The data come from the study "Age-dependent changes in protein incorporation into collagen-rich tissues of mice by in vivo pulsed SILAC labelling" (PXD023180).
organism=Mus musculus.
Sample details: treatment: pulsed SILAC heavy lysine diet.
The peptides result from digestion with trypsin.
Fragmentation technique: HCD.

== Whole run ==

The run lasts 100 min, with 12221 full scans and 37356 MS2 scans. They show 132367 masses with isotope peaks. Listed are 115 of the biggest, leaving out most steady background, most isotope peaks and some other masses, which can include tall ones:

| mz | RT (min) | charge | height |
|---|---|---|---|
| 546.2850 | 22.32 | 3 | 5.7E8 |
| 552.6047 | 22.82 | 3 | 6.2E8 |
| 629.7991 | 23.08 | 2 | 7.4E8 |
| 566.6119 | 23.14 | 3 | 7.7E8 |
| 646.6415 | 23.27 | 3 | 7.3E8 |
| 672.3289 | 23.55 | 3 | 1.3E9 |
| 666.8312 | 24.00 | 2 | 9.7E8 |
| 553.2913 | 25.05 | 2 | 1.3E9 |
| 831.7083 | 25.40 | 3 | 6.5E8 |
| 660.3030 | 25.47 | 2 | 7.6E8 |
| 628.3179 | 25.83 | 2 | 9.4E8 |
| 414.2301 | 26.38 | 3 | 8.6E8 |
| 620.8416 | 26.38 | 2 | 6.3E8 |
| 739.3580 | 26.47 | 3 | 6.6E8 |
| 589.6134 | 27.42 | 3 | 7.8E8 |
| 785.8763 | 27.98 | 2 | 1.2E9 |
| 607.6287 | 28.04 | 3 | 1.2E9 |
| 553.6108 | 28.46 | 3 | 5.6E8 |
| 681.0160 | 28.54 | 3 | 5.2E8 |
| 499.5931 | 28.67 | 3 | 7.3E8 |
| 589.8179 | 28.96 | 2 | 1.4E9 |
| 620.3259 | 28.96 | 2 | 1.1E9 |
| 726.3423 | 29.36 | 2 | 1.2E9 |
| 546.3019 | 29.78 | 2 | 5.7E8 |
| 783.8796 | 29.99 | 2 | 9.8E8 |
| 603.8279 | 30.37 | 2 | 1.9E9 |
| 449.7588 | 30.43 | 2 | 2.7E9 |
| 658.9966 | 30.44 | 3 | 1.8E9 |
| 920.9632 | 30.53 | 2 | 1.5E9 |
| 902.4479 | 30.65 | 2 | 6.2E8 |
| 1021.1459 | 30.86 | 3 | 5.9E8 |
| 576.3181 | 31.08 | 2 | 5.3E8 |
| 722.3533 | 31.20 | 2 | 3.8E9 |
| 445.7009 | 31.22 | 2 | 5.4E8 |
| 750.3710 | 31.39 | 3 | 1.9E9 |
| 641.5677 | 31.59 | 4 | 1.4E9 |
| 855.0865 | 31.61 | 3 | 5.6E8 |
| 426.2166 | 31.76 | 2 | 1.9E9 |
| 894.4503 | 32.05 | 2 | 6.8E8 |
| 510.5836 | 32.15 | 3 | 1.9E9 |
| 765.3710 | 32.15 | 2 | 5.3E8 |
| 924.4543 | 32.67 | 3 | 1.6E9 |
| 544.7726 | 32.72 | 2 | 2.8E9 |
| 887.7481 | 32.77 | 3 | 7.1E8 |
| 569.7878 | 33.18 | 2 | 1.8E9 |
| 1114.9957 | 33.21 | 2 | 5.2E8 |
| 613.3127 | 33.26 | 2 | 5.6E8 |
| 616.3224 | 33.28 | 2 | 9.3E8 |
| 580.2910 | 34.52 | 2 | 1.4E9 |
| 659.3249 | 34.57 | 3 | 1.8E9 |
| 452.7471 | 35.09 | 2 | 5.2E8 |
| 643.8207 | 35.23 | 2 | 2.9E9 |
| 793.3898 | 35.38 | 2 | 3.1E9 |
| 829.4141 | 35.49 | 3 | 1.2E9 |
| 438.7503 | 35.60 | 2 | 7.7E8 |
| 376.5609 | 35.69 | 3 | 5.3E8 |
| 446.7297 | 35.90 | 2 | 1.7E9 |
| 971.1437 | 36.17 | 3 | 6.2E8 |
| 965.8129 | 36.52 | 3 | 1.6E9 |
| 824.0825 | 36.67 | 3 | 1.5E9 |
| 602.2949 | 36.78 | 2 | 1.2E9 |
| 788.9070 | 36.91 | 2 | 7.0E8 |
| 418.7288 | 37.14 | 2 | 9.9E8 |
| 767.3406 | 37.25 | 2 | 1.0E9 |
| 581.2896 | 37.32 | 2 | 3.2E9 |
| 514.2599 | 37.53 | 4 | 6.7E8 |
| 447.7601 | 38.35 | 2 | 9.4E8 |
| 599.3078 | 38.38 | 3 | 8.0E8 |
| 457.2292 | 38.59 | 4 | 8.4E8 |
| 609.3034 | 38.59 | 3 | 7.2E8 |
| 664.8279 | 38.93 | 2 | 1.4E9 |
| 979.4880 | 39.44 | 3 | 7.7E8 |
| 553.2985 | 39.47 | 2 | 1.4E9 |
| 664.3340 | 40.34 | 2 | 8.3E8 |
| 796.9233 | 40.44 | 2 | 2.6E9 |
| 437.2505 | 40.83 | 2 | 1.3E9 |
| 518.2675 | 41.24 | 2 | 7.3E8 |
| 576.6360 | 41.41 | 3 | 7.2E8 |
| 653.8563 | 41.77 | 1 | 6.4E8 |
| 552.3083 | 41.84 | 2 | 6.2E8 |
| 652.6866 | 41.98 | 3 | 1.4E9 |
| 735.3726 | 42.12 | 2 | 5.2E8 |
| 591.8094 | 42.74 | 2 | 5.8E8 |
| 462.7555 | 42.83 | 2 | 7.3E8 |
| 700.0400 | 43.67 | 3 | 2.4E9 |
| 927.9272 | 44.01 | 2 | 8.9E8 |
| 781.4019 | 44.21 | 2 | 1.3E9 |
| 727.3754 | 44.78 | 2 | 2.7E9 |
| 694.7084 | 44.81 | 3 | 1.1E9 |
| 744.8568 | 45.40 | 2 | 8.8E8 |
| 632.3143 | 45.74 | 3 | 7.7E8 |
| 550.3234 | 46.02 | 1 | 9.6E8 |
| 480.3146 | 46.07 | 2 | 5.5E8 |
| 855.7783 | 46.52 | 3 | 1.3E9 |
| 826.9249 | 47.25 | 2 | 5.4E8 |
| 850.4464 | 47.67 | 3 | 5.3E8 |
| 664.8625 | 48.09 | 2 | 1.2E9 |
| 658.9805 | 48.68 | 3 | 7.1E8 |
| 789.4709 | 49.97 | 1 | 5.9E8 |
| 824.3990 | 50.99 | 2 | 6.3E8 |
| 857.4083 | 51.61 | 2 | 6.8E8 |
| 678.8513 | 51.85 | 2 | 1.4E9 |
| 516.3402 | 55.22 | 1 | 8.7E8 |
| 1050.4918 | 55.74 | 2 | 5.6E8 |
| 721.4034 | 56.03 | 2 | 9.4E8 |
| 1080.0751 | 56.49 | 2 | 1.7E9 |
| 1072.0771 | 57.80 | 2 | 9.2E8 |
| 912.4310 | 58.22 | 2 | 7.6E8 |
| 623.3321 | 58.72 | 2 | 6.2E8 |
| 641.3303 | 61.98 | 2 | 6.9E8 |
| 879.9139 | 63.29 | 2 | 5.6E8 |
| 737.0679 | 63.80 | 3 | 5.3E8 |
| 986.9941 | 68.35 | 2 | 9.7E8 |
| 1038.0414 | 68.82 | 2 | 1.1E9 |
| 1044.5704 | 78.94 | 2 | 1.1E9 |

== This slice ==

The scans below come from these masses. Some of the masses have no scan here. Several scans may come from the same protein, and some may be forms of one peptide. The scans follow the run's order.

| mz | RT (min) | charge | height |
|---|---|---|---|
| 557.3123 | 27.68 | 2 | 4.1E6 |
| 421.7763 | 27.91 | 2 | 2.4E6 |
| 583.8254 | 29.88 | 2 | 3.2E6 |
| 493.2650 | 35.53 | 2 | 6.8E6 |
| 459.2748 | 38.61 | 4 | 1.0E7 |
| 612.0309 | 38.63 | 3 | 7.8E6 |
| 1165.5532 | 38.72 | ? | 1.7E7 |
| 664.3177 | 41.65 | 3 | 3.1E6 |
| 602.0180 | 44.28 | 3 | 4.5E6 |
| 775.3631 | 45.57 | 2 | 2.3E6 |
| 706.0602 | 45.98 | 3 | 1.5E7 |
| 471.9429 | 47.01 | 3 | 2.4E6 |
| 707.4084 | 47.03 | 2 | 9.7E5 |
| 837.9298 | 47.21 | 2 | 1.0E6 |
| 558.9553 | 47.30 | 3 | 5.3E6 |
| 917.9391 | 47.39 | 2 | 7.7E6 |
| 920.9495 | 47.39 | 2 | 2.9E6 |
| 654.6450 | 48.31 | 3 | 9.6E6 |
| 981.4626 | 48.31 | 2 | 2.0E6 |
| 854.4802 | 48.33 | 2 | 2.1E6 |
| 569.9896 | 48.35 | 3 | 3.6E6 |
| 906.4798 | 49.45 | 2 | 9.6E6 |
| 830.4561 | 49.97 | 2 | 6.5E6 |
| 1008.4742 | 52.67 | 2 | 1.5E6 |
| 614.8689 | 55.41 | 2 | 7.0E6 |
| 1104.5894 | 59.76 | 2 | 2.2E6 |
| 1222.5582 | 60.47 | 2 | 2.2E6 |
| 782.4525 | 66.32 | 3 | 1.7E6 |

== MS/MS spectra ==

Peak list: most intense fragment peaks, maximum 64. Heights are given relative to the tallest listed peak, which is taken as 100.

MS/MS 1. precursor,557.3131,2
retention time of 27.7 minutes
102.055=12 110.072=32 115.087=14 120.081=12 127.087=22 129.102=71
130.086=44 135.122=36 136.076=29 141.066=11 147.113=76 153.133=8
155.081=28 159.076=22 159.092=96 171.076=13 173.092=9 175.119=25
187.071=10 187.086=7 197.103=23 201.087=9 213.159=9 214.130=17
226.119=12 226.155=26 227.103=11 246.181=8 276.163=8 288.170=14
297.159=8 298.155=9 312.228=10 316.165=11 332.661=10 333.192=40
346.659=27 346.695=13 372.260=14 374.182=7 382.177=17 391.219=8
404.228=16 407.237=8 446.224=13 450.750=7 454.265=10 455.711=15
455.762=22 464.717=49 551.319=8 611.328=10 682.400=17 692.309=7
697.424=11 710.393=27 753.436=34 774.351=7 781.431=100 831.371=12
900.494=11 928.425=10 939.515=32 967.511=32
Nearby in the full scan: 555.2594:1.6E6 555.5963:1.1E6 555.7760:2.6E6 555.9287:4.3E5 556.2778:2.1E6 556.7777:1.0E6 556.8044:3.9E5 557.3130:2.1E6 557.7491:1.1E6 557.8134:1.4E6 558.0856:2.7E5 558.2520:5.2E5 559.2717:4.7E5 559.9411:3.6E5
What each peak is:
y1+ +K	147.113
y2+ +W	333.192
y3+ +A	404.228
y8+	900.494
y8++	450.750
b2+ +GR	214.130
b6+	611.328
b7+ +V	710.393
b8+ +A	781.431
b8++	391.219
b9+ +W	967.511
y1-H2O+	129.102
y1-NH3+	130.086
y2-NH3+	316.165
b2-NH3+	197.103
b6-H2O++	297.159
b7-H2O++	346.695
a7+	682.400
a8+	753.436
a9+	939.515
internal-AT-H2O	155.081
internal-AT	173.092
internal-PQ	226.119
Imm-W	159.092
First choice: GRPQATVAWK
Confidence in the match: very high

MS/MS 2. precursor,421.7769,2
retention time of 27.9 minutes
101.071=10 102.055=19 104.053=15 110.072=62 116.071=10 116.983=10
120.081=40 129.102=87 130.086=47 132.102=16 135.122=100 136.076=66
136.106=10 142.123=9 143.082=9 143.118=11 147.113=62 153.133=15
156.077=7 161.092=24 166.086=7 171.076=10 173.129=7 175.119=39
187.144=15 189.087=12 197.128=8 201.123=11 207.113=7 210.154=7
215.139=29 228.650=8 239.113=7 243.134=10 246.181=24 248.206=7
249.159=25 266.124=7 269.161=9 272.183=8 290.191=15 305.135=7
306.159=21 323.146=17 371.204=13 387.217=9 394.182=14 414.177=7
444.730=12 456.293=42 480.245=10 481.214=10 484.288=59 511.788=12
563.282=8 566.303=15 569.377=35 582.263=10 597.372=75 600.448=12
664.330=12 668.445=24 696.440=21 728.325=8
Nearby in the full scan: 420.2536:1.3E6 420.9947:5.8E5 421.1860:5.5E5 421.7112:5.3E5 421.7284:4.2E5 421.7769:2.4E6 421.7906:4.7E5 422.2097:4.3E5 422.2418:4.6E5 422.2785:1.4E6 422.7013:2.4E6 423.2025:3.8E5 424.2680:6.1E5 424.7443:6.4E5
What each peak is:
y1+ +K	147.113
y2+ +V	246.181
b3+ +RDV	371.204
b4+ +I	484.288
b5+ +I	597.372
b6+ +V	696.440
y1-H2O+	129.102
y1-NH3+	130.086
a4+	456.293
a5+	569.377
a6+	668.445
First choice: RDVIIVK
Confidence in the match: high

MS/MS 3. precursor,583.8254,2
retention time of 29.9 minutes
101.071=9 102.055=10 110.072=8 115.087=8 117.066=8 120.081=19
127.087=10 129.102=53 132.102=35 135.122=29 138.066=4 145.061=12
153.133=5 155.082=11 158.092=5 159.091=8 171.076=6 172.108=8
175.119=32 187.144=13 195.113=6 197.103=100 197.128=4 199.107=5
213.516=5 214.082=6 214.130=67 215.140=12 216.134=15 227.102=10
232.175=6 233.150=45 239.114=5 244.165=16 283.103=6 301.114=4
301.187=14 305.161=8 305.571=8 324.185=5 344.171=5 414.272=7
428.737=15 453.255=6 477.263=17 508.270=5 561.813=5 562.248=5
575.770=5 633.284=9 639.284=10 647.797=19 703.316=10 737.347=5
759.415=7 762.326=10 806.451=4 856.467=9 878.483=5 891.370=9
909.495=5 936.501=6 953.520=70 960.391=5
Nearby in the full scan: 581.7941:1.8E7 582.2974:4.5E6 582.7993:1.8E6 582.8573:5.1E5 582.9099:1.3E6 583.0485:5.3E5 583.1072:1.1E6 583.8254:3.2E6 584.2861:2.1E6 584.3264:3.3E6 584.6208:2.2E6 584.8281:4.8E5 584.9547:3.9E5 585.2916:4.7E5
What each peak is:
y1+ +R	175.119
y6+	759.415
y7+ +P	856.467
y7++	428.737
y8+ +P	953.520
y8++	477.263
b2+ +GR	214.130
b8+	806.451
y1-NH3+	158.092
y2-NH3+	344.171
y8-NH3+	936.501
b2-NH3+	197.103
Imm-W	159.091
First choice: GRPPPTVTWR
Confidence in the match: very high

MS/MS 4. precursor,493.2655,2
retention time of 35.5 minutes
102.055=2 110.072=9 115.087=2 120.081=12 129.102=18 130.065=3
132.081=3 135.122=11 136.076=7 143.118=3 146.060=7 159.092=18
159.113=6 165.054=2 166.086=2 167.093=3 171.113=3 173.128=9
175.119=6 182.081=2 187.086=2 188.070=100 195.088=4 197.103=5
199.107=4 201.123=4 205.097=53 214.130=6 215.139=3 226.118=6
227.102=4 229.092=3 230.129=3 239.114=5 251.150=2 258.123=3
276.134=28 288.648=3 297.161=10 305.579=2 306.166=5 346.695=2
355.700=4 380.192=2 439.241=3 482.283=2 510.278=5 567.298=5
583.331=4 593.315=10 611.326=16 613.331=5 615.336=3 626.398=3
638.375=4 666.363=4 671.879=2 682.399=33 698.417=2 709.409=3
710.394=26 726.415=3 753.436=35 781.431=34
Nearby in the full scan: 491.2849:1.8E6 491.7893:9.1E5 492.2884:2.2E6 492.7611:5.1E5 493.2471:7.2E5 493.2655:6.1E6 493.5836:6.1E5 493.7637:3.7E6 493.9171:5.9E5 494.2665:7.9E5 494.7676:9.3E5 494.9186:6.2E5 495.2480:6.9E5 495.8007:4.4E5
Relative to scan 1, this peptide measures about 128.10 Da lighter. Shared peaks include that scan's b2+, b6+, b7+ and b8+. Moved by the same mass: scan 1's y2+ to 205.097 (y1+ here), y3+ to 276.134 (y2+ here).
What each peak is:
y1+ +W	205.097
y2+ +A	276.134
b2+ +GR	214.130
b4+ +PQ	439.241
b5+ +A	510.278
b6+ +T	611.326
b6++	306.166
b7+ +V	710.394
b7++	355.700
b8+ +A	781.431
y1-H2O+	187.086
y2-H2O+	258.123
b2-NH3+	197.103
b6-H2O+	593.315
b6-H2O++	297.161
b7-H2O++	346.695
a5+	482.283
a6+	583.331
a7+	682.399
a8+	753.436
Imm-W	159.092
First choice: GRPQATVAW
Confidence in the match: very high

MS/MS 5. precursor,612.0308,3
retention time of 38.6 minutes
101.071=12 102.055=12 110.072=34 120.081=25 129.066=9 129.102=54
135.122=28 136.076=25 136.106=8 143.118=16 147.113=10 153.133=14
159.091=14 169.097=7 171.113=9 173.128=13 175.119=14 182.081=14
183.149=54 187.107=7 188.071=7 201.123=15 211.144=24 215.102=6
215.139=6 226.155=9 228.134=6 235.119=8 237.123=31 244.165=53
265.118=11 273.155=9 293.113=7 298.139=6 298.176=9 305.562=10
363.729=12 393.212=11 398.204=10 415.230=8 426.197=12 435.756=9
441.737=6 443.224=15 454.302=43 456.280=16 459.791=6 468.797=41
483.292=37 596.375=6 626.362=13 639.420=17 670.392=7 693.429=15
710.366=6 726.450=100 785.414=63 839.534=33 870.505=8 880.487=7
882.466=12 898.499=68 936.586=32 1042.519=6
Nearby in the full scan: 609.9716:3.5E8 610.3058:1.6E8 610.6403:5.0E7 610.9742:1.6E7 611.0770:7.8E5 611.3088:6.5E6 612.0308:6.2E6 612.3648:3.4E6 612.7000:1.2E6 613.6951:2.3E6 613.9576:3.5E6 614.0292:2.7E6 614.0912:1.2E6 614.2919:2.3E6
What each peak is:
y1+ +K	147.113
y2+ +P	244.165
y4+ +PL	454.302
y6+ +GK	639.420
y7+ +S	726.450
y7++	363.729
y8+ +I	839.534
y9+ +P	936.586
y9++	468.797
b2+ +AG	129.066
b5+ +SNL	443.224
b7+ +KV	670.392
b8+ +D	785.414
b8++	393.212
b9+ +I	898.499
y1-H2O+	129.102
y2-H2O+	226.155
y9-H2O++	459.791
b5-NH3+	426.197
b9-H2O+	880.487
a2+	101.071
a5+	415.230
a9+	870.505
internal-IS-CO	173.128
internal-IP-CO	183.149
internal-VD-CO	187.107
internal-IS	201.123
internal-IP	211.144
internal-VD	215.102
internal-NL	228.134
internal-SGK	273.155
internal-PIS	298.176
internal-LKVD	456.280
internal-PISGK	483.292
First choice: AGSNLKVDIPISGKPLPK
Confidence in the match: very high

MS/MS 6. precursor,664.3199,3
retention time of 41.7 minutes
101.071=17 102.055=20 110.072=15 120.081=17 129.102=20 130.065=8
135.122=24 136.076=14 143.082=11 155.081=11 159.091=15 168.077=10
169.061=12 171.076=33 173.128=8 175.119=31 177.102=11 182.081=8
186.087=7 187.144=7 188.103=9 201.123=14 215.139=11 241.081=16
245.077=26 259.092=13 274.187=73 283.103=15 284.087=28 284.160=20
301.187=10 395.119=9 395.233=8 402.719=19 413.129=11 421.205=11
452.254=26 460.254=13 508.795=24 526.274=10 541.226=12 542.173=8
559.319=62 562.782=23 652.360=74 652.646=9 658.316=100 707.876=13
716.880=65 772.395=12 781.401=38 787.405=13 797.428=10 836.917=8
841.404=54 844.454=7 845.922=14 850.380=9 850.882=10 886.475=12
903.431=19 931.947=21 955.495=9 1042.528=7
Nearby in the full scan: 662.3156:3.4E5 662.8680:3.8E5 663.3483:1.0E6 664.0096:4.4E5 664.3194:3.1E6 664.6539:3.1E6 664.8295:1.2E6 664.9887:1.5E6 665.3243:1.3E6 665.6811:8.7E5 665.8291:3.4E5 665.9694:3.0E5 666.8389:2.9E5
What each peak is:
y1+ +R	175.119
y2+ +V	274.187
y4+ +GE	460.254
y7++ +STR	402.719
y8++ +V	452.254
y9++ +I	508.795
y10++ +T	559.319
y11++ +W	652.360
y12++ +E	716.880
y13++ +E	781.401
y14++ +E	845.922
y15++ +D	903.431
y16++ +G	931.947
b2+ +QG	186.087
y7-NH3+	787.405
y8-NH3+	886.475
y12-H2O++	707.876
y13-H2O++	772.395
y14-H2O++	836.917
b2-H2O+	168.077
b2-NH3+	169.061
b3-H2O+	283.103
b3-NH3+	284.087
b4-NH3+	413.129
b5-NH3+	542.173
b15-H2O++	850.380
a1+	101.071
precursor-H2O+++	658.316
internal-TI-CO	187.144
internal-TI	215.139
internal-EE-H2O	241.081
internal-DE	245.077
internal-EE	259.092
Imm-E	102.055
Imm-W	159.091
b15-H2O++ isotope	850.882
First choice: QGDEEEWTIVSTRGEVR
Confidence in the match: very high

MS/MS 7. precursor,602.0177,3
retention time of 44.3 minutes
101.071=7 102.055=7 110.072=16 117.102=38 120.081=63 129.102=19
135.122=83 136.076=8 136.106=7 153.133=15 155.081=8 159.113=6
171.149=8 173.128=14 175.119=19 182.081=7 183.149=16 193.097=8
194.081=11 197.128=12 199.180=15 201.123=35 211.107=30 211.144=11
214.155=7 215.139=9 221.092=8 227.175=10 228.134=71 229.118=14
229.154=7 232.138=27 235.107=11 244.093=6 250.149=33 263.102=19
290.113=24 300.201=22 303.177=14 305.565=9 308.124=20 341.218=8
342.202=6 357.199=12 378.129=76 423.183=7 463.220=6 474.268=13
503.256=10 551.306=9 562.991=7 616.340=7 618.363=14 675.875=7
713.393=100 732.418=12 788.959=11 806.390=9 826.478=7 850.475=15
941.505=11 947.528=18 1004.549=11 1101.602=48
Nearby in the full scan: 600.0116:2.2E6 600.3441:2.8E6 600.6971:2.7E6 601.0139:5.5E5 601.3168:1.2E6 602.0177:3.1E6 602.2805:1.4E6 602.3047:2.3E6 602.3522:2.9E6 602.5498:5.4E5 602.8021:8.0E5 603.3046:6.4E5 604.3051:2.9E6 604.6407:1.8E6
What each peak is:
y1+ +K[Label:13C(6)]	153.133
y2+ +F	300.201
y8+	850.475
y9+ +P	947.528
y9++	474.268
y10+ +G	1004.549
y11+ +P	1101.602
y11++	551.306
y12++ +K[Label:13C(6)]	618.363
y13++ +D	675.875
y14++ +L	732.418
y15++ +I	788.959
b2+ +VQ	228.134
b3+ +I	341.218
y1-H2O+	135.122
y1-NH3+	136.106
b2-NH3+	211.107
internal-ILD	342.202
Imm-Q	101.071
Imm-E	102.055
Imm-F	120.081
First choice: VQILDK[Label:13C(6)]PGPPGGPIEFK[Label:13C(6)]
Confidence in the match: very high

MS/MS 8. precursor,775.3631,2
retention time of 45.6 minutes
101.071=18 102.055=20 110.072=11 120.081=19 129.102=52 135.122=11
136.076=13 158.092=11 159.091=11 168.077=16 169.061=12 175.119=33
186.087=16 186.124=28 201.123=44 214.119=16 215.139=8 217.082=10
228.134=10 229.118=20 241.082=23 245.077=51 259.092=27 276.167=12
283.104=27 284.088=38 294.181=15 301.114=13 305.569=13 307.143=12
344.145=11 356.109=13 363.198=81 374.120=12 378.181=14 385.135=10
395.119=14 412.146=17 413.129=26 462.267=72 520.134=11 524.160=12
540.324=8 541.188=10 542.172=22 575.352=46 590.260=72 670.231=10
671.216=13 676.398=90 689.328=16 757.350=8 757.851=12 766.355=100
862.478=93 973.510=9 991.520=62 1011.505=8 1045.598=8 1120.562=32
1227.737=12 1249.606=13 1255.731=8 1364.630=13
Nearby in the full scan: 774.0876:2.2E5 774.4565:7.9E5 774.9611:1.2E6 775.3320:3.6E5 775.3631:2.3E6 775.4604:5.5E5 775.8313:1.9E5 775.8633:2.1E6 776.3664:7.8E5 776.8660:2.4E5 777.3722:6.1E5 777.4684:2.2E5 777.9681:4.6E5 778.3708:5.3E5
What each peak is:
y1+ +R	175.119
y2+ +T	276.167
y3+ +S	363.198
y4+ +V	462.267
y5+ +I	575.352
y6+ +T	676.398
y7+ +W	862.478
y8+ +E	991.520
y9+ +E	1120.562
y10+ +E	1249.606
y11+ +D	1364.630
b2+ +QG	186.087
b3+ +D	301.114
y8-H2O+	973.510
b2-H2O+	168.077
b2-NH3+	169.061
b3-H2O+	283.104
b3-NH3+	284.088
b4-H2O+	412.146
b4-NH3+	413.129
b5-H2O+	541.188
b5-NH3+	542.172
b6-H2O+	670.231
b6-NH3+	671.216
a1+	101.071
a2+	158.092
precursor-H2O++	766.355
internal-TI	215.139
internal-DE-CO	217.082
internal-EE-H2O	241.082
internal-DE	245.077
internal-EE	259.092
internal-DEE-H2O	356.109
internal-DEE	374.120
Imm-E	102.055
Imm-W	159.091
First choice: QGDEEEWTIVSTR
Confidence in the match: very high

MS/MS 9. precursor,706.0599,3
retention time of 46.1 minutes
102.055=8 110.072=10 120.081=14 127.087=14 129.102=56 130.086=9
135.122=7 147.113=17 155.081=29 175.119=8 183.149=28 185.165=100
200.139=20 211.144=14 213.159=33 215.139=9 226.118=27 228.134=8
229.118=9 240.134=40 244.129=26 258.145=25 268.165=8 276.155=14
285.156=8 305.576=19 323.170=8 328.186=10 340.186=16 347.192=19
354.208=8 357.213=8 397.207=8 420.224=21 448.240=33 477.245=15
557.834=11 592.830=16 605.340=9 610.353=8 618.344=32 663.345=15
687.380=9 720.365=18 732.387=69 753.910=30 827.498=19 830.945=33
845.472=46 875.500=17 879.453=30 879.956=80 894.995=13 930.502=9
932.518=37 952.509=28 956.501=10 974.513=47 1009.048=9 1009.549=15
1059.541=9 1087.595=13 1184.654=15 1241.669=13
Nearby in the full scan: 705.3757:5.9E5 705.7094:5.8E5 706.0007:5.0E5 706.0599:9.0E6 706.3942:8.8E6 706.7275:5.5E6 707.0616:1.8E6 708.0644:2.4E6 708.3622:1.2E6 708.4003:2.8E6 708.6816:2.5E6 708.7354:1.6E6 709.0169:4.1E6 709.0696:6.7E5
What each peak is:
y1+ +K	147.113
y2+ +E	276.155
y3+ +A	347.192
y4+ +T	448.240
y6+ +GL	618.344
y7+ +N	732.387
y8+ +I	845.472
y9+ +E	974.513
y10+ +L	1087.595
y11+ +P	1184.654
y11++	592.830
y12+ +G	1241.669
y15++ +PPA	753.910
y17++ +PG	830.945
y18++ +K	894.995
y19++ +D	952.509
y20++ +L	1009.048
b2+ +VL	213.159
b3+ +D	328.186
b6+ +KPG	610.353
b7++ +P	354.208
b9+ +PA	875.500
b10+ +G	932.518
y1-H2O+	129.102
y1-NH3+	130.086
y2-H2O+	258.145
y9-H2O+	956.501
b5-H2O++	268.165
a2+	185.165
internal-PG-CO	127.087
internal-PG	155.081
internal-PL-CO	183.149
internal-IN-CO	200.139
internal-PL	211.144
internal-LT	215.139
internal-PAG	226.118
internal-IN	228.134
internal-LD	229.118
internal-DK	244.129
internal-ING	285.156
internal-GPPA	323.170
internal-PLE	340.186
internal-LDK	357.213
internal-GPLE	397.207
internal-PGPPA	420.224
internal-PGPPAG	477.245
Imm-E	102.055
y20++ isotope	1009.549
First choice: VLDKPGPPAGPLEINGLTAEK
Confidence in the match: very high

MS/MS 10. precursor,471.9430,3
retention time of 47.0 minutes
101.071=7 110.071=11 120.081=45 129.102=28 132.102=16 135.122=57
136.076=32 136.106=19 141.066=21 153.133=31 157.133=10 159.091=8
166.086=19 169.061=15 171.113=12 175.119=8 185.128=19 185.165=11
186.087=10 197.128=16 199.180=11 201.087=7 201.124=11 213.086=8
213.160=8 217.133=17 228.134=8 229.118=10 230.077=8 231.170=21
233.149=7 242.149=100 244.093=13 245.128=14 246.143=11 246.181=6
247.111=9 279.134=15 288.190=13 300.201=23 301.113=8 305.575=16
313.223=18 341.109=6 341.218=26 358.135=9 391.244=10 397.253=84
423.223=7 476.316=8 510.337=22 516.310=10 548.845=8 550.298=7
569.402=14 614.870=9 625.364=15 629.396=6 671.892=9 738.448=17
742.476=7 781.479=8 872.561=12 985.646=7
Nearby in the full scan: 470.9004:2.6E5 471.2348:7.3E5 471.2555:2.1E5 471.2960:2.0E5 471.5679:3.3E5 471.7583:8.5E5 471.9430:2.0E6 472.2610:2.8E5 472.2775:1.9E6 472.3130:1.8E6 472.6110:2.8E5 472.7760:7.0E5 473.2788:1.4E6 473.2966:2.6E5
What each peak is:
y1+ +K[Label:13C(6)]	153.133
y2+ +F	300.201
y3+ +P	397.253
y4+ +I	510.337
y5+ +D	625.364
y6+ +I	738.448
y7+ +K[Label:13C(6)]	872.561
y8+ +L	985.646
y10++ +DQ	614.870
y11++ +N	671.892
b2+ +AN	186.087
b3+ +D	301.113
y1-H2O+	135.122
y1-NH3+	136.106
y9-NH3++	548.845
b2-NH3+	169.061
internal-NDQ	358.135
internal-LK[Label:13C(6)]ID	476.316
Imm-Q	101.071
Imm-F	120.081
First choice: ANDQLK[Label:13C(6)]IDIPFK[Label:13C(6)]
Confidence in the match: very high

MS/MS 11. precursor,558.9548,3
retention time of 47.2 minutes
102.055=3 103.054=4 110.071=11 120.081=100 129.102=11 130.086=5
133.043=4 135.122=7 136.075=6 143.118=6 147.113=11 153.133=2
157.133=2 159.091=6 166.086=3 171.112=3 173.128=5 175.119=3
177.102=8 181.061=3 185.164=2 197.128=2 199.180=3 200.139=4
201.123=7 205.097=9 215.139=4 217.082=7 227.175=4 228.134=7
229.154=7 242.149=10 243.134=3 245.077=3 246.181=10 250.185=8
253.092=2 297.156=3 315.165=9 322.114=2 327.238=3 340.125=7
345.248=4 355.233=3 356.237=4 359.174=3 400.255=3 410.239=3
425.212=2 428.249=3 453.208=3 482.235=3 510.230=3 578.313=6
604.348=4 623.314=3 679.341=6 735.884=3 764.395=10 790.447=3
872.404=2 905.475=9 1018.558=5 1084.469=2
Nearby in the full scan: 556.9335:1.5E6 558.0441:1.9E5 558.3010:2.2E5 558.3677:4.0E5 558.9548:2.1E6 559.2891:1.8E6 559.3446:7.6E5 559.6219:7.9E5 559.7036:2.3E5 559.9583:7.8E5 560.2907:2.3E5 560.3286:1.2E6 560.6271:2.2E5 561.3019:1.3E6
What each peak is:
y1+ +K	147.113
y2+ +V	246.181
y3+ +V	345.248
y3++	173.128
y5+ +C[Carbamidomethyl]V	604.348
y7+ +SV	790.447
y8+ +D	905.475
y9+ +I	1018.558
y10++ +H	578.313
y12++ +SD	679.341
y13++ +I	735.884
y14++ +G	764.395
b2+ +FG	205.097
y1-H2O+	129.102
y1-NH3+	130.086
y2-NH3+	229.154
y3-H2O+	327.238
a2+	177.102
internal-GI-CO	143.118
internal-GI	171.112
internal-IS	201.123
internal-DH	253.092
internal-SDH-H2O	322.114
internal-SDH	340.125
internal-VC[Carbamidomethyl]V	359.174
internal-ISDH	453.208
Imm-H	110.071
Imm-F	120.081
Imm-C(cam)	133.043
First choice: FGISDHIDSVC[Carbamidomethyl]VVVK
Confidence in the match: very high

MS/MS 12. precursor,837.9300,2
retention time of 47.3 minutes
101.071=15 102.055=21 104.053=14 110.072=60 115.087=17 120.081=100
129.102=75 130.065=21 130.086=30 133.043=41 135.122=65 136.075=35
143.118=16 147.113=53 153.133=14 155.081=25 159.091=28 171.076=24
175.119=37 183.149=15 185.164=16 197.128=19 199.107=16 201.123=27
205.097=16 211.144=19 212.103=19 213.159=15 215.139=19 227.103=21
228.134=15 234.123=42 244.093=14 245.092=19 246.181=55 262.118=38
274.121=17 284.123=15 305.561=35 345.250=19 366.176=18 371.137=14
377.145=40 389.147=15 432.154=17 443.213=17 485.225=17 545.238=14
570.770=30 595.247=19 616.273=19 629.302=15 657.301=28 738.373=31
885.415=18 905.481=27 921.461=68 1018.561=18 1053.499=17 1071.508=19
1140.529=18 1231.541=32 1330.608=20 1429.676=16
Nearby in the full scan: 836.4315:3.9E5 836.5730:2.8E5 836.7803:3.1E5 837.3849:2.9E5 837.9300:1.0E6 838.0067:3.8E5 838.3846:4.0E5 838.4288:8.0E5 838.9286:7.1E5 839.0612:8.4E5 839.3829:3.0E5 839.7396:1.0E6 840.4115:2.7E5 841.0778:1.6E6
Same neutral mass as scan 11, at another charge and at about the same time. The peaks in common include that scan's b2+, y1+, y2+, y3+, y8+ and y9+.
What each peak is:
y1+ +K	147.113
y2+ +V	246.181
y3+ +V	345.250
y8+	905.481
y9+ +I	1018.561
b2+ +FG	205.097
b6+	657.301
b8+ +ID	885.415
b8++	443.213
b10+ +SV	1071.508
b11+ +C[Carbamidomethyl]	1231.541
b11++	616.273
b12+ +V	1330.608
b13+ +V	1429.676
y1-H2O+	129.102
y1-NH3+	130.086
b10-H2O+	1053.499
a6+	629.302
internal-DHI	366.176
Imm-H	110.072
Imm-F	120.081
Imm-C(cam)	133.043
First choice: FGISDHIDSVC[Carbamidomethyl]VVVK
Confidence in the match: very high

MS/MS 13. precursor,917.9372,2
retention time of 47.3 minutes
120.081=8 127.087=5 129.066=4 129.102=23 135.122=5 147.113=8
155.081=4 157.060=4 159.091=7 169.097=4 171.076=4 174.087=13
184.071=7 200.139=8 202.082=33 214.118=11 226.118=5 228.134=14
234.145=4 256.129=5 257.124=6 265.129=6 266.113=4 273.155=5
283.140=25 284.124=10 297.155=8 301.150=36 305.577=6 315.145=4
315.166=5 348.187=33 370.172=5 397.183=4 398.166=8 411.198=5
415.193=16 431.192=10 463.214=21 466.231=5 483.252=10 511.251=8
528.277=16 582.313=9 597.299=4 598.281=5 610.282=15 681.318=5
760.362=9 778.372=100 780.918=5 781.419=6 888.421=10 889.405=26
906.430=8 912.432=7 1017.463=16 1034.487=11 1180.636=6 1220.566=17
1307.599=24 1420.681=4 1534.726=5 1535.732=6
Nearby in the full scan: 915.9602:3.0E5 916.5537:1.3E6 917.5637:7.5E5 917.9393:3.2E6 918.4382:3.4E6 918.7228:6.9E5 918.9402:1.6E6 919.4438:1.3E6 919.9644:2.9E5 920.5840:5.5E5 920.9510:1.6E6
What each peak is:
y1+ +K	147.113
y2+ +S	234.145
y4+ +GG	348.187
y5+ +D	463.214
y6+ +F	610.282
y7+ +A	681.318
y8+ +P	778.372
y9+ +Q	906.430
y10+ +Q	1034.487
y11+ +W	1220.566
y12+ +S	1307.599
y13+ +L	1420.681
y14+ +N	1534.726
b2+ +NS	202.082
b3+ +V	301.150
b4+ +N	415.193
b5+ +L	528.277
y1-H2O+	129.102
y8-H2O+	760.362
y9-H2O+	888.421
y9-NH3+	889.405
y10-NH3+	1017.463
b2-H2O+	184.071
b3-H2O+	283.140
b3-NH3+	284.124
b4-H2O+	397.183
b4-NH3+	398.166
b5-NH3+	511.251
b6-H2O+	597.299
b6-NH3+	598.281
a2+	174.087
a3+	273.155
internal-PA	169.097
internal-NL-CO	200.139
internal-VN	214.118
internal-QP	226.118
internal-NL	228.134
internal-QQ	257.124
internal-QPA	297.155
internal-WQ	315.145
internal-NLS	315.166
internal-PAFD	431.192
Imm-F	120.081
Imm-W	159.091
y14+ isotope	1535.732
First choice: NSVNLSWQQPAFDGGSK
Confidence in the match: very high

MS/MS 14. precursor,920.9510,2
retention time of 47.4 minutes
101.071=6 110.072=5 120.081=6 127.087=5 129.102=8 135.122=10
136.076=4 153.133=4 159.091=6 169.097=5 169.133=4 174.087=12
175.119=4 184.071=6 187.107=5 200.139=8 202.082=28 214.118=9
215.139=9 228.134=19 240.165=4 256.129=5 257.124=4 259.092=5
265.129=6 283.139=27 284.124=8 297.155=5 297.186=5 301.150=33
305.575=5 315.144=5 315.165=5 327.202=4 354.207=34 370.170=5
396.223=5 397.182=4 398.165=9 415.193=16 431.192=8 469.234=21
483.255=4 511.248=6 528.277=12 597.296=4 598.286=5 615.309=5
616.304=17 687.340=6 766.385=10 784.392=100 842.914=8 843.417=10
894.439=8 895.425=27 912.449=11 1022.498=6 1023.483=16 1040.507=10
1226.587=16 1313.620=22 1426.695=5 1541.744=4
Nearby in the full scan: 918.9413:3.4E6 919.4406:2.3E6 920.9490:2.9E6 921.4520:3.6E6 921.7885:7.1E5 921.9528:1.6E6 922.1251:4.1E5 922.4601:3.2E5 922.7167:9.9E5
Relative to scan 13, the neutral mass is about 6.03 Da heavier. Recurring here: that scan's b2+, b3+, b4+ and b5+. Shifted by that mass: scan 13's y2+ to 240.165, y4+ to 354.207, y5+ to 469.234, y6+ to 616.304, y7+ to 687.340.
What each peak is:
y1+ +K[Label:13C(6)]	153.133
y2+ +S	240.165
y3+ +G	297.186
y4+ +G	354.207
y5+ +D	469.234
y6+ +F	616.304
y7+ +A	687.340
y8+ +P	784.392
y9+ +Q	912.449
y10+ +Q	1040.507
y11+ +W	1226.587
y12+ +S	1313.620
y13+ +L	1426.695
b2+ +NS	202.082
b3+ +V	301.150
b4+ +N	415.193
b5+ +L	528.277
b6+ +S	615.309
y1-H2O+	135.122
y8-H2O+	766.385
y9-H2O+	894.439
y9-NH3+	895.425
y10-H2O+	1022.498
y10-NH3+	1023.483
b2-H2O+	184.071
b3-H2O+	283.139
b3-NH3+	284.124
b4-H2O+	397.182
b4-NH3+	398.165
b5-NH3+	511.248
b6-H2O+	597.296
b6-NH3+	598.286
a2+	174.087
internal-PA	169.097
internal-SV	187.107
internal-NL-CO	200.139
internal-VN	214.118
internal-NL	228.134
internal-QQ	257.124
internal-QPA	297.155
internal-WQ	315.144
internal-NLS	315.165
internal-VNL	327.202
internal-PAFD	431.192
Imm-Q	101.071
Imm-F	120.081
Imm-W	159.091
First choice: NSVNLSWQQPAFDGGSK[Label:13C(6)]
Confidence in the match: very high

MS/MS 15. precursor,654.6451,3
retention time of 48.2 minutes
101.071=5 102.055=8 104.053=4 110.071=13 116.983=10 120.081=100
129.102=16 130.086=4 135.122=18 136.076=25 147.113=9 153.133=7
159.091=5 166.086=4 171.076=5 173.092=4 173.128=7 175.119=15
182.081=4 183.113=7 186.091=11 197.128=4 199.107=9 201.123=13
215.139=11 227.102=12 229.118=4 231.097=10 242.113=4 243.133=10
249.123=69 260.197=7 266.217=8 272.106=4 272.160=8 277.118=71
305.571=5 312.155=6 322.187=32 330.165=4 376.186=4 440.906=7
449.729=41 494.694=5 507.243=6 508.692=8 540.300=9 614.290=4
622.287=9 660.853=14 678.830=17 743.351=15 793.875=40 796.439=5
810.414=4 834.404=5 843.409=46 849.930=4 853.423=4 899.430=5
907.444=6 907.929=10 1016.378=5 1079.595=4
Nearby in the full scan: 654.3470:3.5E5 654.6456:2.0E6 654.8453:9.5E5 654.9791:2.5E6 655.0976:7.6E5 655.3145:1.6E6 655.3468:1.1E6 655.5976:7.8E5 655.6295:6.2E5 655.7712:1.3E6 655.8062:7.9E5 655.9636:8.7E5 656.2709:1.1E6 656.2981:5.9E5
What each peak is:
y1+ +R	175.119
y2+ +F	322.187
y4+ +YE	614.290
y6++ +QR	449.729
y7++ +D	507.243
y9++ +TE	622.287
y10++ +L	678.830
y11++ +E	743.351
y12++ +T	793.875
y13++ +V	843.409
y14++ +E	907.929
b2+ +FE	277.118
b3+ +V	376.186
y13-H2O++	834.404
a2+	249.123
internal-VT-CO	173.128
internal-VT-H2O	183.113
internal-LT-H2O	197.128
internal-VT	201.123
internal-LT	215.139
internal-EV	229.118
internal-TE	231.097
internal-EL	243.133
internal-EVT-H2O	312.155
internal-EVT	330.165
Imm-Q	101.071
Imm-E	102.055
Imm-F	120.081
Imm-Y	136.076
First choice: FEVTELTEDQRYEFR
Confidence in the match: very high

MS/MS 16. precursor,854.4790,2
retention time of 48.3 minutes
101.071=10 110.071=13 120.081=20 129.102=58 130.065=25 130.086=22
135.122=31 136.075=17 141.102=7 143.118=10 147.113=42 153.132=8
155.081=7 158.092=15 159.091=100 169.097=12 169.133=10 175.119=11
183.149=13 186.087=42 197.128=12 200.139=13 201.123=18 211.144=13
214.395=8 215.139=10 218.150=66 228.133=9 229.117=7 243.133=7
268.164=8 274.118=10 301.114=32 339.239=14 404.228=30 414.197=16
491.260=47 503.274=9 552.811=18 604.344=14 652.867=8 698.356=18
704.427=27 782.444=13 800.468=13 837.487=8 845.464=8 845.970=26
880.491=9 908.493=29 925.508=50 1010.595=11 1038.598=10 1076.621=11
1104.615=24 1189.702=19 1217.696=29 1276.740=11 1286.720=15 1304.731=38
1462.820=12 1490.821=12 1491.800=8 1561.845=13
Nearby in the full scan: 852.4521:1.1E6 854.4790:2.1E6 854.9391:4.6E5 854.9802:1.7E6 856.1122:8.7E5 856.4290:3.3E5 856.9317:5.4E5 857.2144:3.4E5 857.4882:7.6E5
What each peak is:
y1+ +K	147.113
y2+ +A	218.150
y3+ +W	404.228
y4+ +S	491.260
y5+ +I	604.344
y7+ +PV	800.468
y9+ +PL	1010.595
y13++	704.427
b2+ +NA	186.087
b3+ +D	301.114
b4+ +I	414.197
b7+ +AGR	698.356
b9+ +PL	908.493
b10++ +P	503.274
b11+ +V	1104.615
b11++	552.811
b12+ +I	1217.696
b13+ +S	1304.731
b13++	652.867
b14+ +W	1490.821
b15+ +A	1561.845
y1-H2O+	129.102
y1-NH3+	130.086
y2-H2O+	200.139
y2-NH3+	201.123
y12-H2O+	1276.740
b13-H2O+	1286.720
a2+	158.092
a11+	1076.621
a12+	1189.702
a14+	1462.820
precursor-NH3++	845.970
internal-PV-CO	169.133
internal-PL-CO	183.149
internal-PV	197.128
internal-PL	211.144
internal-DI	229.117
internal-SW	274.118
Imm-W	159.091
First choice: NADIAGRPLPVISWAK
Confidence in the match: very high

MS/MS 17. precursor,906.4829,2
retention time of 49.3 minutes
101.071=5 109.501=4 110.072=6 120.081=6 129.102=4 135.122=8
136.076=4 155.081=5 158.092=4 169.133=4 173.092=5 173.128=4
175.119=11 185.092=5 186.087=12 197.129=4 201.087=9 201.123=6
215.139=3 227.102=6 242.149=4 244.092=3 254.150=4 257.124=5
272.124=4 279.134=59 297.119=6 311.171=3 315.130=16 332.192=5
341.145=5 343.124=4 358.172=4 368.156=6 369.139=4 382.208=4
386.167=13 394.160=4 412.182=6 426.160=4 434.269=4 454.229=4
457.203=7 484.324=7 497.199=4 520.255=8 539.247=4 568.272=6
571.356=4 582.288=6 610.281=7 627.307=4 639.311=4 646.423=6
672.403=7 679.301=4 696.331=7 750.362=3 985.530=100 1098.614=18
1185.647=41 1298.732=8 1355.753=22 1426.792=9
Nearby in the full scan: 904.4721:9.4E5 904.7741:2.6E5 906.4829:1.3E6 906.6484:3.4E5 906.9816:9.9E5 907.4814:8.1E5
What each peak is:
y1+ +R	175.119
y4+ +PLV	484.324
y5+ +S	571.356
y6+ +T	672.403
y9+ +PSE	985.530
y10+ +L	1098.614
y11+ +S	1185.647
y12+ +L	1298.732
y13+ +G	1355.753
y14+ +A	1426.792
b2+ +AE	201.087
b3+ +N	315.130
b4+ +A	386.167
b5+ +A	457.203
b7+ +GL	627.307
y1-NH3+	158.092
b3-H2O+	297.119
b4-H2O+	368.156
b4-NH3+	369.139
b6-NH3+	497.199
b7-NH3+	610.281
b8-H2O+	696.331
a2+	173.092
a4+	358.172
internal-LS-CO	173.128
internal-PS	185.092
internal-NA	186.087
internal-LS	201.123
internal-AGL	242.149
internal-EN	244.092
internal-NAA	257.124
First choice: AENAAGLSLPSETSPLVR
Confidence in the match: very high

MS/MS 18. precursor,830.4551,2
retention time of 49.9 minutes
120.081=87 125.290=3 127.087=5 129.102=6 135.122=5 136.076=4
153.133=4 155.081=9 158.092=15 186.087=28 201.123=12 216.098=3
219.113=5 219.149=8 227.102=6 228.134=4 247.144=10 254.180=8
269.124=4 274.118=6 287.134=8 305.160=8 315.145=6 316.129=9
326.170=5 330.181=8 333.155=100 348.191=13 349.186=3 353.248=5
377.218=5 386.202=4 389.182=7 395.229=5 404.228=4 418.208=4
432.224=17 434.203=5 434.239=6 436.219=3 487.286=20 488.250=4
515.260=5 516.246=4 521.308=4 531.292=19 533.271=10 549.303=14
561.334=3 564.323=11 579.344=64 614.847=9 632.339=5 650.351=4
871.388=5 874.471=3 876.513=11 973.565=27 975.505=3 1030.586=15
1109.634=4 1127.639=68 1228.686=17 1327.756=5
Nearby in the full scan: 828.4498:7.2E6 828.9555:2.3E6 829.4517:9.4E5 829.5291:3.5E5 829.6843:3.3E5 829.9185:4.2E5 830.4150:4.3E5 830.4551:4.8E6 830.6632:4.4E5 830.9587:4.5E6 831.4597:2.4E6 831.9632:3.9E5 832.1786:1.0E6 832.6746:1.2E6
What each peak is:
y1+ +K[Label:13C(6)]	153.133
y2+ +T	254.180
y3+ +V	353.248
y5+ +PE	579.344
y8+ +PSI	876.513
y9+ +P	973.565
y9++	487.286
y10+ +G	1030.586
y11+ +P	1127.639
y11++	564.323
y12+ +T	1228.686
y12++	614.847
y13+ +V	1327.756
b2+ +NA	186.087
b3+ +F	333.155
b4+ +V	432.224
b5+ +T	533.271
y1-H2O+	135.122
y5-H2O+	561.334
y11-H2O+	1109.634
b3-H2O+	315.145
b3-NH3+	316.129
b5-H2O+	515.260
b5-NH3+	516.246
a2+	158.092
a3+	305.160
a4+	404.228
internal-PG-CO	127.087
internal-PG	155.081
internal-VT	201.123
internal-AF	219.113
internal-FV-CO	219.149
internal-PE	227.102
internal-FV	247.144
internal-PEV	326.170
internal-FVT-H2O	330.181
internal-FVT	348.191
internal-PGPP	349.186
internal-PPSI	395.229
internal-PGPPS	436.219
internal-PGPPSI	549.303
Imm-F	120.081
First choice: NAFVTPGPPSIPEVTK[Label:13C(6)]
Confidence in the match: very high

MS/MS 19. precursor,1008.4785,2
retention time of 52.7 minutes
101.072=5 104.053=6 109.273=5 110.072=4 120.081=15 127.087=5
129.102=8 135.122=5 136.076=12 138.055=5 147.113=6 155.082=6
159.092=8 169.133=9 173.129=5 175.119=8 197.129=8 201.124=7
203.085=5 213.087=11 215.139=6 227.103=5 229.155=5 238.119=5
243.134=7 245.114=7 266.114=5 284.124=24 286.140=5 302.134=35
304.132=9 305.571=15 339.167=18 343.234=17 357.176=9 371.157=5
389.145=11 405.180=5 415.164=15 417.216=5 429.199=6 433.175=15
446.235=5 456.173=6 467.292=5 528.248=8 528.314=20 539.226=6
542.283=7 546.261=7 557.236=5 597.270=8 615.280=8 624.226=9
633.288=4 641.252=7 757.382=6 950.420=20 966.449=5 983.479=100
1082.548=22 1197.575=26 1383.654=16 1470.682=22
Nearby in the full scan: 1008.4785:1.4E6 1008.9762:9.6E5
What each peak is:
y1+ +K	147.113
y3+ +PV	343.234
y6+ +GGA	528.314
y8+ +ND	757.382
y10+ +PE	983.479
y11+ +V	1082.548
y12+ +D	1197.575
y13+ +W	1383.654
y14+ +S	1470.682
b3+ +ETA	302.134
b4+ +M	433.175
b5+ +L	546.261
b6+ +S	633.288
y1-H2O+	129.102
y2-NH3+	229.155
y10-NH3+	966.449
b2-H2O+	213.087
b3-H2O+	284.124
b4-H2O+	415.164
b5-H2O+	528.248
b6-H2O+	615.280
a4+	405.180
internal-VP-CO	169.133
internal-LS-CO	173.129
internal-VP	197.129
internal-LS	201.124
internal-AM	203.085
internal-PE	227.103
internal-TAM	304.132
internal-SWD	389.145
internal-TAML	417.216
internal-PEND	456.173
Imm-M	104.053
Imm-W	159.092
First choice: ETAMLSWDVPENDGGAPVK
Confidence in the match: high

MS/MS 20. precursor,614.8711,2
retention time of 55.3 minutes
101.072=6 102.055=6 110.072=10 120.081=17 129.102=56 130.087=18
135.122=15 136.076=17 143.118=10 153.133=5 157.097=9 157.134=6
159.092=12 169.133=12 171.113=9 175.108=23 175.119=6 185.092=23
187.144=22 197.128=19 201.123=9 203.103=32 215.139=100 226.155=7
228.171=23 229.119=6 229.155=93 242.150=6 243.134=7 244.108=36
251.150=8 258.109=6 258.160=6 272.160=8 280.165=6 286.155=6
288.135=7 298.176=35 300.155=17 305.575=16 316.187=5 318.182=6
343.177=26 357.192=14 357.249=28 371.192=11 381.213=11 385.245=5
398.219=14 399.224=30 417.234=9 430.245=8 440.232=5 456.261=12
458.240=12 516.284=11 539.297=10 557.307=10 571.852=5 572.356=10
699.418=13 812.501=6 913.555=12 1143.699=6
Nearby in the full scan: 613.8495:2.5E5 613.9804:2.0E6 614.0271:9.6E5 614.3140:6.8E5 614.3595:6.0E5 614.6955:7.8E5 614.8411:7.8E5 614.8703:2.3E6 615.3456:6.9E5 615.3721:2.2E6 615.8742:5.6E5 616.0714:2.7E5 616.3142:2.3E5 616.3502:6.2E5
What each peak is:
y2+ +PL	229.155
y3+ +K	357.249
y6+ +GWV	699.418
y7+ +I	812.501
y8+ +T	913.555
b2+ +TT	203.103
b3+ +I	316.187
b4+ +T	417.234
b2-H2O+	185.092
b3-H2O+	298.176
b4-H2O+	399.224
a2+	175.108
internal-TIG	272.160
internal-GWV	343.177
internal-IGW	357.192
internal-ITIG	385.245
internal-IGWV	456.261
internal-TIGW	458.240
Imm-W	159.092
First choice: TTITIGWVKPL
Confidence in the match: very high

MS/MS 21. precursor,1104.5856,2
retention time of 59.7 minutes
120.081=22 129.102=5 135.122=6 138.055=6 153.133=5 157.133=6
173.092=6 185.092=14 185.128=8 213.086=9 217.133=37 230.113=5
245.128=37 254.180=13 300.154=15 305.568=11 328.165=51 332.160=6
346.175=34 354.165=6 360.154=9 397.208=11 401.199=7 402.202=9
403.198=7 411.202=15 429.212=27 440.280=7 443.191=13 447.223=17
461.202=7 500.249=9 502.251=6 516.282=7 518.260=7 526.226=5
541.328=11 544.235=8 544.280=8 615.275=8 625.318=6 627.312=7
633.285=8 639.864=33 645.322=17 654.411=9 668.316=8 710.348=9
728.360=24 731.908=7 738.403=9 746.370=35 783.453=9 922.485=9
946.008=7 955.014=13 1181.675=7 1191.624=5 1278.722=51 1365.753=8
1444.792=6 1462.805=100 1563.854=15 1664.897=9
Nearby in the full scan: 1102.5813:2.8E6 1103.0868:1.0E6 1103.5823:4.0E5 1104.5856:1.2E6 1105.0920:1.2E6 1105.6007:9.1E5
What each peak is:
y1+ +K[Label:13C(6)]	153.133
y2+ +T	254.180
y4+ +SV	440.280
y5+ +T	541.328
y6+ +I	654.411
y7+ +E	783.453
y11+	1181.675
y12+ +P	1278.722
y12++	639.864
y13+ +S	1365.753
y14+ +P	1462.805
y14++	731.908
y15+ +T	1563.854
y16+ +T	1664.897
y18++ +PF	955.014
b2+ +AL	185.128
b3+ +D	300.154
b4+ +P	397.208
b5+ +F	544.280
b6+ +T	645.322
b7+ +T	746.370
y1-H2O+	135.122
y14-H2O+	1444.792
y18-H2O++	946.008
b6-H2O+	627.312
b7-H2O+	728.360
a2+	157.133
a5+	516.282
internal-PS	185.092
internal-DP	213.086
internal-PF-CO	217.133
internal-PF	245.128
internal-PFT-H2O	328.165
internal-PFT	346.175
internal-DPF	360.154
internal-PFTT	447.223
internal-DPFT	461.202
internal-PPTSLE	625.318
Imm-F	120.081
First choice: ALDPFTTPSPPTSLEITSVTK[Label:13C(6)]
Confidence in the match: very high

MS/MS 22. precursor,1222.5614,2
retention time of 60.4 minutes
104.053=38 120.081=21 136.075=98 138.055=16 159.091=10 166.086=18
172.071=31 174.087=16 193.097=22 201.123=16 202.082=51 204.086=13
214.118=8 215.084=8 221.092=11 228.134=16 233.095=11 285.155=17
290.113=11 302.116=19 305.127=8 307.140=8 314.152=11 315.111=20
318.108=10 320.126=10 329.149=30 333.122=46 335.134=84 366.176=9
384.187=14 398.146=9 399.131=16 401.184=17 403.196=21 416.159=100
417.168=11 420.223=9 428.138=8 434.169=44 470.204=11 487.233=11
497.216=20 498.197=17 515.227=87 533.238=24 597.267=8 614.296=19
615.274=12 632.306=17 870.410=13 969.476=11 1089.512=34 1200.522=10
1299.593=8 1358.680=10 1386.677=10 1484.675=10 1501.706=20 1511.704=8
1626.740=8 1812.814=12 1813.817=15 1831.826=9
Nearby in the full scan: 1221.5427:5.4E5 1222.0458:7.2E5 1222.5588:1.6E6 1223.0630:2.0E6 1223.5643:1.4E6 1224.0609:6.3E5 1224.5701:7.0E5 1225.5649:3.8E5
What each peak is:
y1+ +F	166.086
y2+ +Y	329.149
y14+	1511.704
y15+ +D	1626.740
y16+ +W	1812.814
b2+ +NS	202.082
b3+ +M	333.122
b4+ +T	434.169
b5+ +V	533.238
b6+ +V	632.306
b9+ +WDR	1089.512
b12+ +PTV	1386.677
b13+ +D	1501.706
b17+	1831.826
b3-H2O+	315.111
b4-H2O+	416.159
b5-H2O+	515.227
b6-H2O+	614.296
b6-NH3+	615.274
b13-NH3+	1484.675
b17-H2O+	1813.817
a2+	174.087
a3+	305.127
a12+	1358.680
internal-NG	172.071
internal-GY-CO	193.097
internal-TV	201.123
internal-MT-H2O	215.084
internal-GY	221.092
internal-IN	228.134
internal-MT	233.095
internal-ING	285.155
internal-SMT-H2O	302.116
internal-SMT	320.126
internal-NGY	335.134
internal-VWD	401.184
Imm-M	104.053
Imm-F	120.081
Imm-Y	136.075
Imm-W	159.091
First choice: NSMTVVWDRPTVDGGSEINGYF
Confidence in the match: very high

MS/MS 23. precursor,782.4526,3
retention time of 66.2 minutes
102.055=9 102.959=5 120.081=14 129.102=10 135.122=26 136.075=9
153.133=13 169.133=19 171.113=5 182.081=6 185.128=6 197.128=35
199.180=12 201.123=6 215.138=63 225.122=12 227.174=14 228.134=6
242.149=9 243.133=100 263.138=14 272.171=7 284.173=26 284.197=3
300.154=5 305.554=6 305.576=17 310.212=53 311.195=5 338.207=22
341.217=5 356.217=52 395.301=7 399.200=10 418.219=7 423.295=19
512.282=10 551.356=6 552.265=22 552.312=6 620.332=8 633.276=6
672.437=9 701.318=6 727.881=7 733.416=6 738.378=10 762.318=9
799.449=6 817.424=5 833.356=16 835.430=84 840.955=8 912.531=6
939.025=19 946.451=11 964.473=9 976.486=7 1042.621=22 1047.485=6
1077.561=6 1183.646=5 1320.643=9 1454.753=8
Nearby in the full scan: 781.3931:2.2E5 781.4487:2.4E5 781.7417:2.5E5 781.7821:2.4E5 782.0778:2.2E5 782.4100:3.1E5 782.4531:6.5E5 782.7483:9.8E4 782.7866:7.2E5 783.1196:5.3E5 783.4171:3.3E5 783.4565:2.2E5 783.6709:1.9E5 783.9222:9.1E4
What each peak is:
y1+ +K[Label:13C(6)]	153.133
y2+ +M	284.173
y3+ +D	399.200
y4+ +I	512.282
y6+ +PE	738.378
y7+ +P	835.430
y7++	418.219
y8+ +E	964.473
y9+ +L	1077.561
y11+ +DQ	1320.643
y12+ +K[Label:13C(6)]	1454.753
y12++	727.881
y16++	939.025
b2+ +EL	243.133
b3+ +L	356.217
y1-H2O+	135.122
y7-H2O+	817.424
b2-H2O+	225.122
b3-H2O+	338.207
a1+	102.055
a2+	215.138
internal-PV-CO	169.133
internal-PV	197.128
internal-LL-CO	199.180
internal-LL	227.174
internal-QL	242.149
internal-LPV	310.212
internal-LLPV	423.295
internal-PPEID	552.265
internal-PVLIK[Label:13C(6)]D	672.437
First choice: ELLLPVLIK[Label:13C(6)]DQLEPPEIDMK[Label:13C(6)]
Confidence in the match: very high

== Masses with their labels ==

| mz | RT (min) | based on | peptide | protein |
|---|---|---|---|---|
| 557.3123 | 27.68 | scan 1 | GRPQATVAWK | Ttn |
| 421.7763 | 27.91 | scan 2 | RDVIIVK | Ttn |
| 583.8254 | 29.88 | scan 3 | GRPPPTVTWR | Ttn |
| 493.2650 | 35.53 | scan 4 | GRPQATVAW | Ttn |
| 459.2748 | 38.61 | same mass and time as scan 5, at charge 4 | AGSNLKVDIPISGKPLPK | Ttn |
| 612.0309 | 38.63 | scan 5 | AGSNLKVDIPISGKPLPK | Ttn |
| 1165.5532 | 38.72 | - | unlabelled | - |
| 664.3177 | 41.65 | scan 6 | QGDEEEWTIVSTRGEVR | Ttn |
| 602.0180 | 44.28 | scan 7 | VQILDK[Label:13C(6)]PGPPGGPIEFK[Label:13C(6)] | Ttn |
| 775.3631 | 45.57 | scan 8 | QGDEEEWTIVSTR | Ttn |
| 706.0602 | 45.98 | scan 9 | VLDKPGPPAGPLEINGLTAEK | Ttn |
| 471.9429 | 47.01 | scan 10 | ANDQLK[Label:13C(6)]IDIPFK[Label:13C(6)] | Ttn |
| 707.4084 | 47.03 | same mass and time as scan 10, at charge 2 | ANDQLK[Label:13C(6)]IDIPFK[Label:13C(6)] | Ttn |
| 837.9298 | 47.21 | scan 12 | FGISDHIDSVC[Carbamidomethyl]VVVK | Ttn |
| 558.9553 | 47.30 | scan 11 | FGISDHIDSVC[Carbamidomethyl]VVVK | Ttn |
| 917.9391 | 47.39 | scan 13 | NSVNLSWQQPAFDGGSK | Ttn |
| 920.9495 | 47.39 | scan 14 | NSVNLSWQQPAFDGGSK[Label:13C(6)] | Ttn |
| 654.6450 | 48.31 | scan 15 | FEVTELTEDQRYEFR | Ttn |
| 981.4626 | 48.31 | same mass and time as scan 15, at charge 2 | FEVTELTEDQRYEFR | Ttn |
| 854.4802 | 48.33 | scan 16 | NADIAGRPLPVISWAK | Ttn |
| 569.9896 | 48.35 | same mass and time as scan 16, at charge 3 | NADIAGRPLPVISWAK | Ttn |
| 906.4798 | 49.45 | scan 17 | AENAAGLSLPSETSPLVR | Ttn |
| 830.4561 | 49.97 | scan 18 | NAFVTPGPPSIPEVTK[Label:13C(6)] | Ttn |
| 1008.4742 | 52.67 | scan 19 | ETAMLSWDVPENDGGAPVK | Ttn |
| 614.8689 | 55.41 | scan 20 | TTITIGWVKPL | Ttn |
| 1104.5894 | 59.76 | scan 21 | ALDPFTTPSPPTSLEITSVTK[Label:13C(6)] | Ttn |
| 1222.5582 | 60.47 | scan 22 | NSMTVVWDRPTVDGGSEINGYF | Ttn |
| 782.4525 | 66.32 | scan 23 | ELLLPVLIK[Label:13C(6)]DQLEPPEIDMK[Label:13C(6)] | Ttn |

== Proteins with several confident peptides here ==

- Scans 1, 2, 3, 4, 5, 6, 7, 8, 9, 10, 11, 12, 13, 14, 15, 16, 17, 18, 19, 20, 21, 22 and 23: 21 peptides of Titin (Ttn, A2ASS6). These scans cover residues 27197-27218, 27533-27547, 27585-27591, 27599-27614, 27668-27688, 27765-27785, 27848-27865, 27887-27897, 28081-28099, 28249-28268, 28279-28296, 28439-28453, 28571-28587, 28749-28765, 28850-28865, 28869-28890, 28996-29012 and 29086-29095 of its 35213 residues.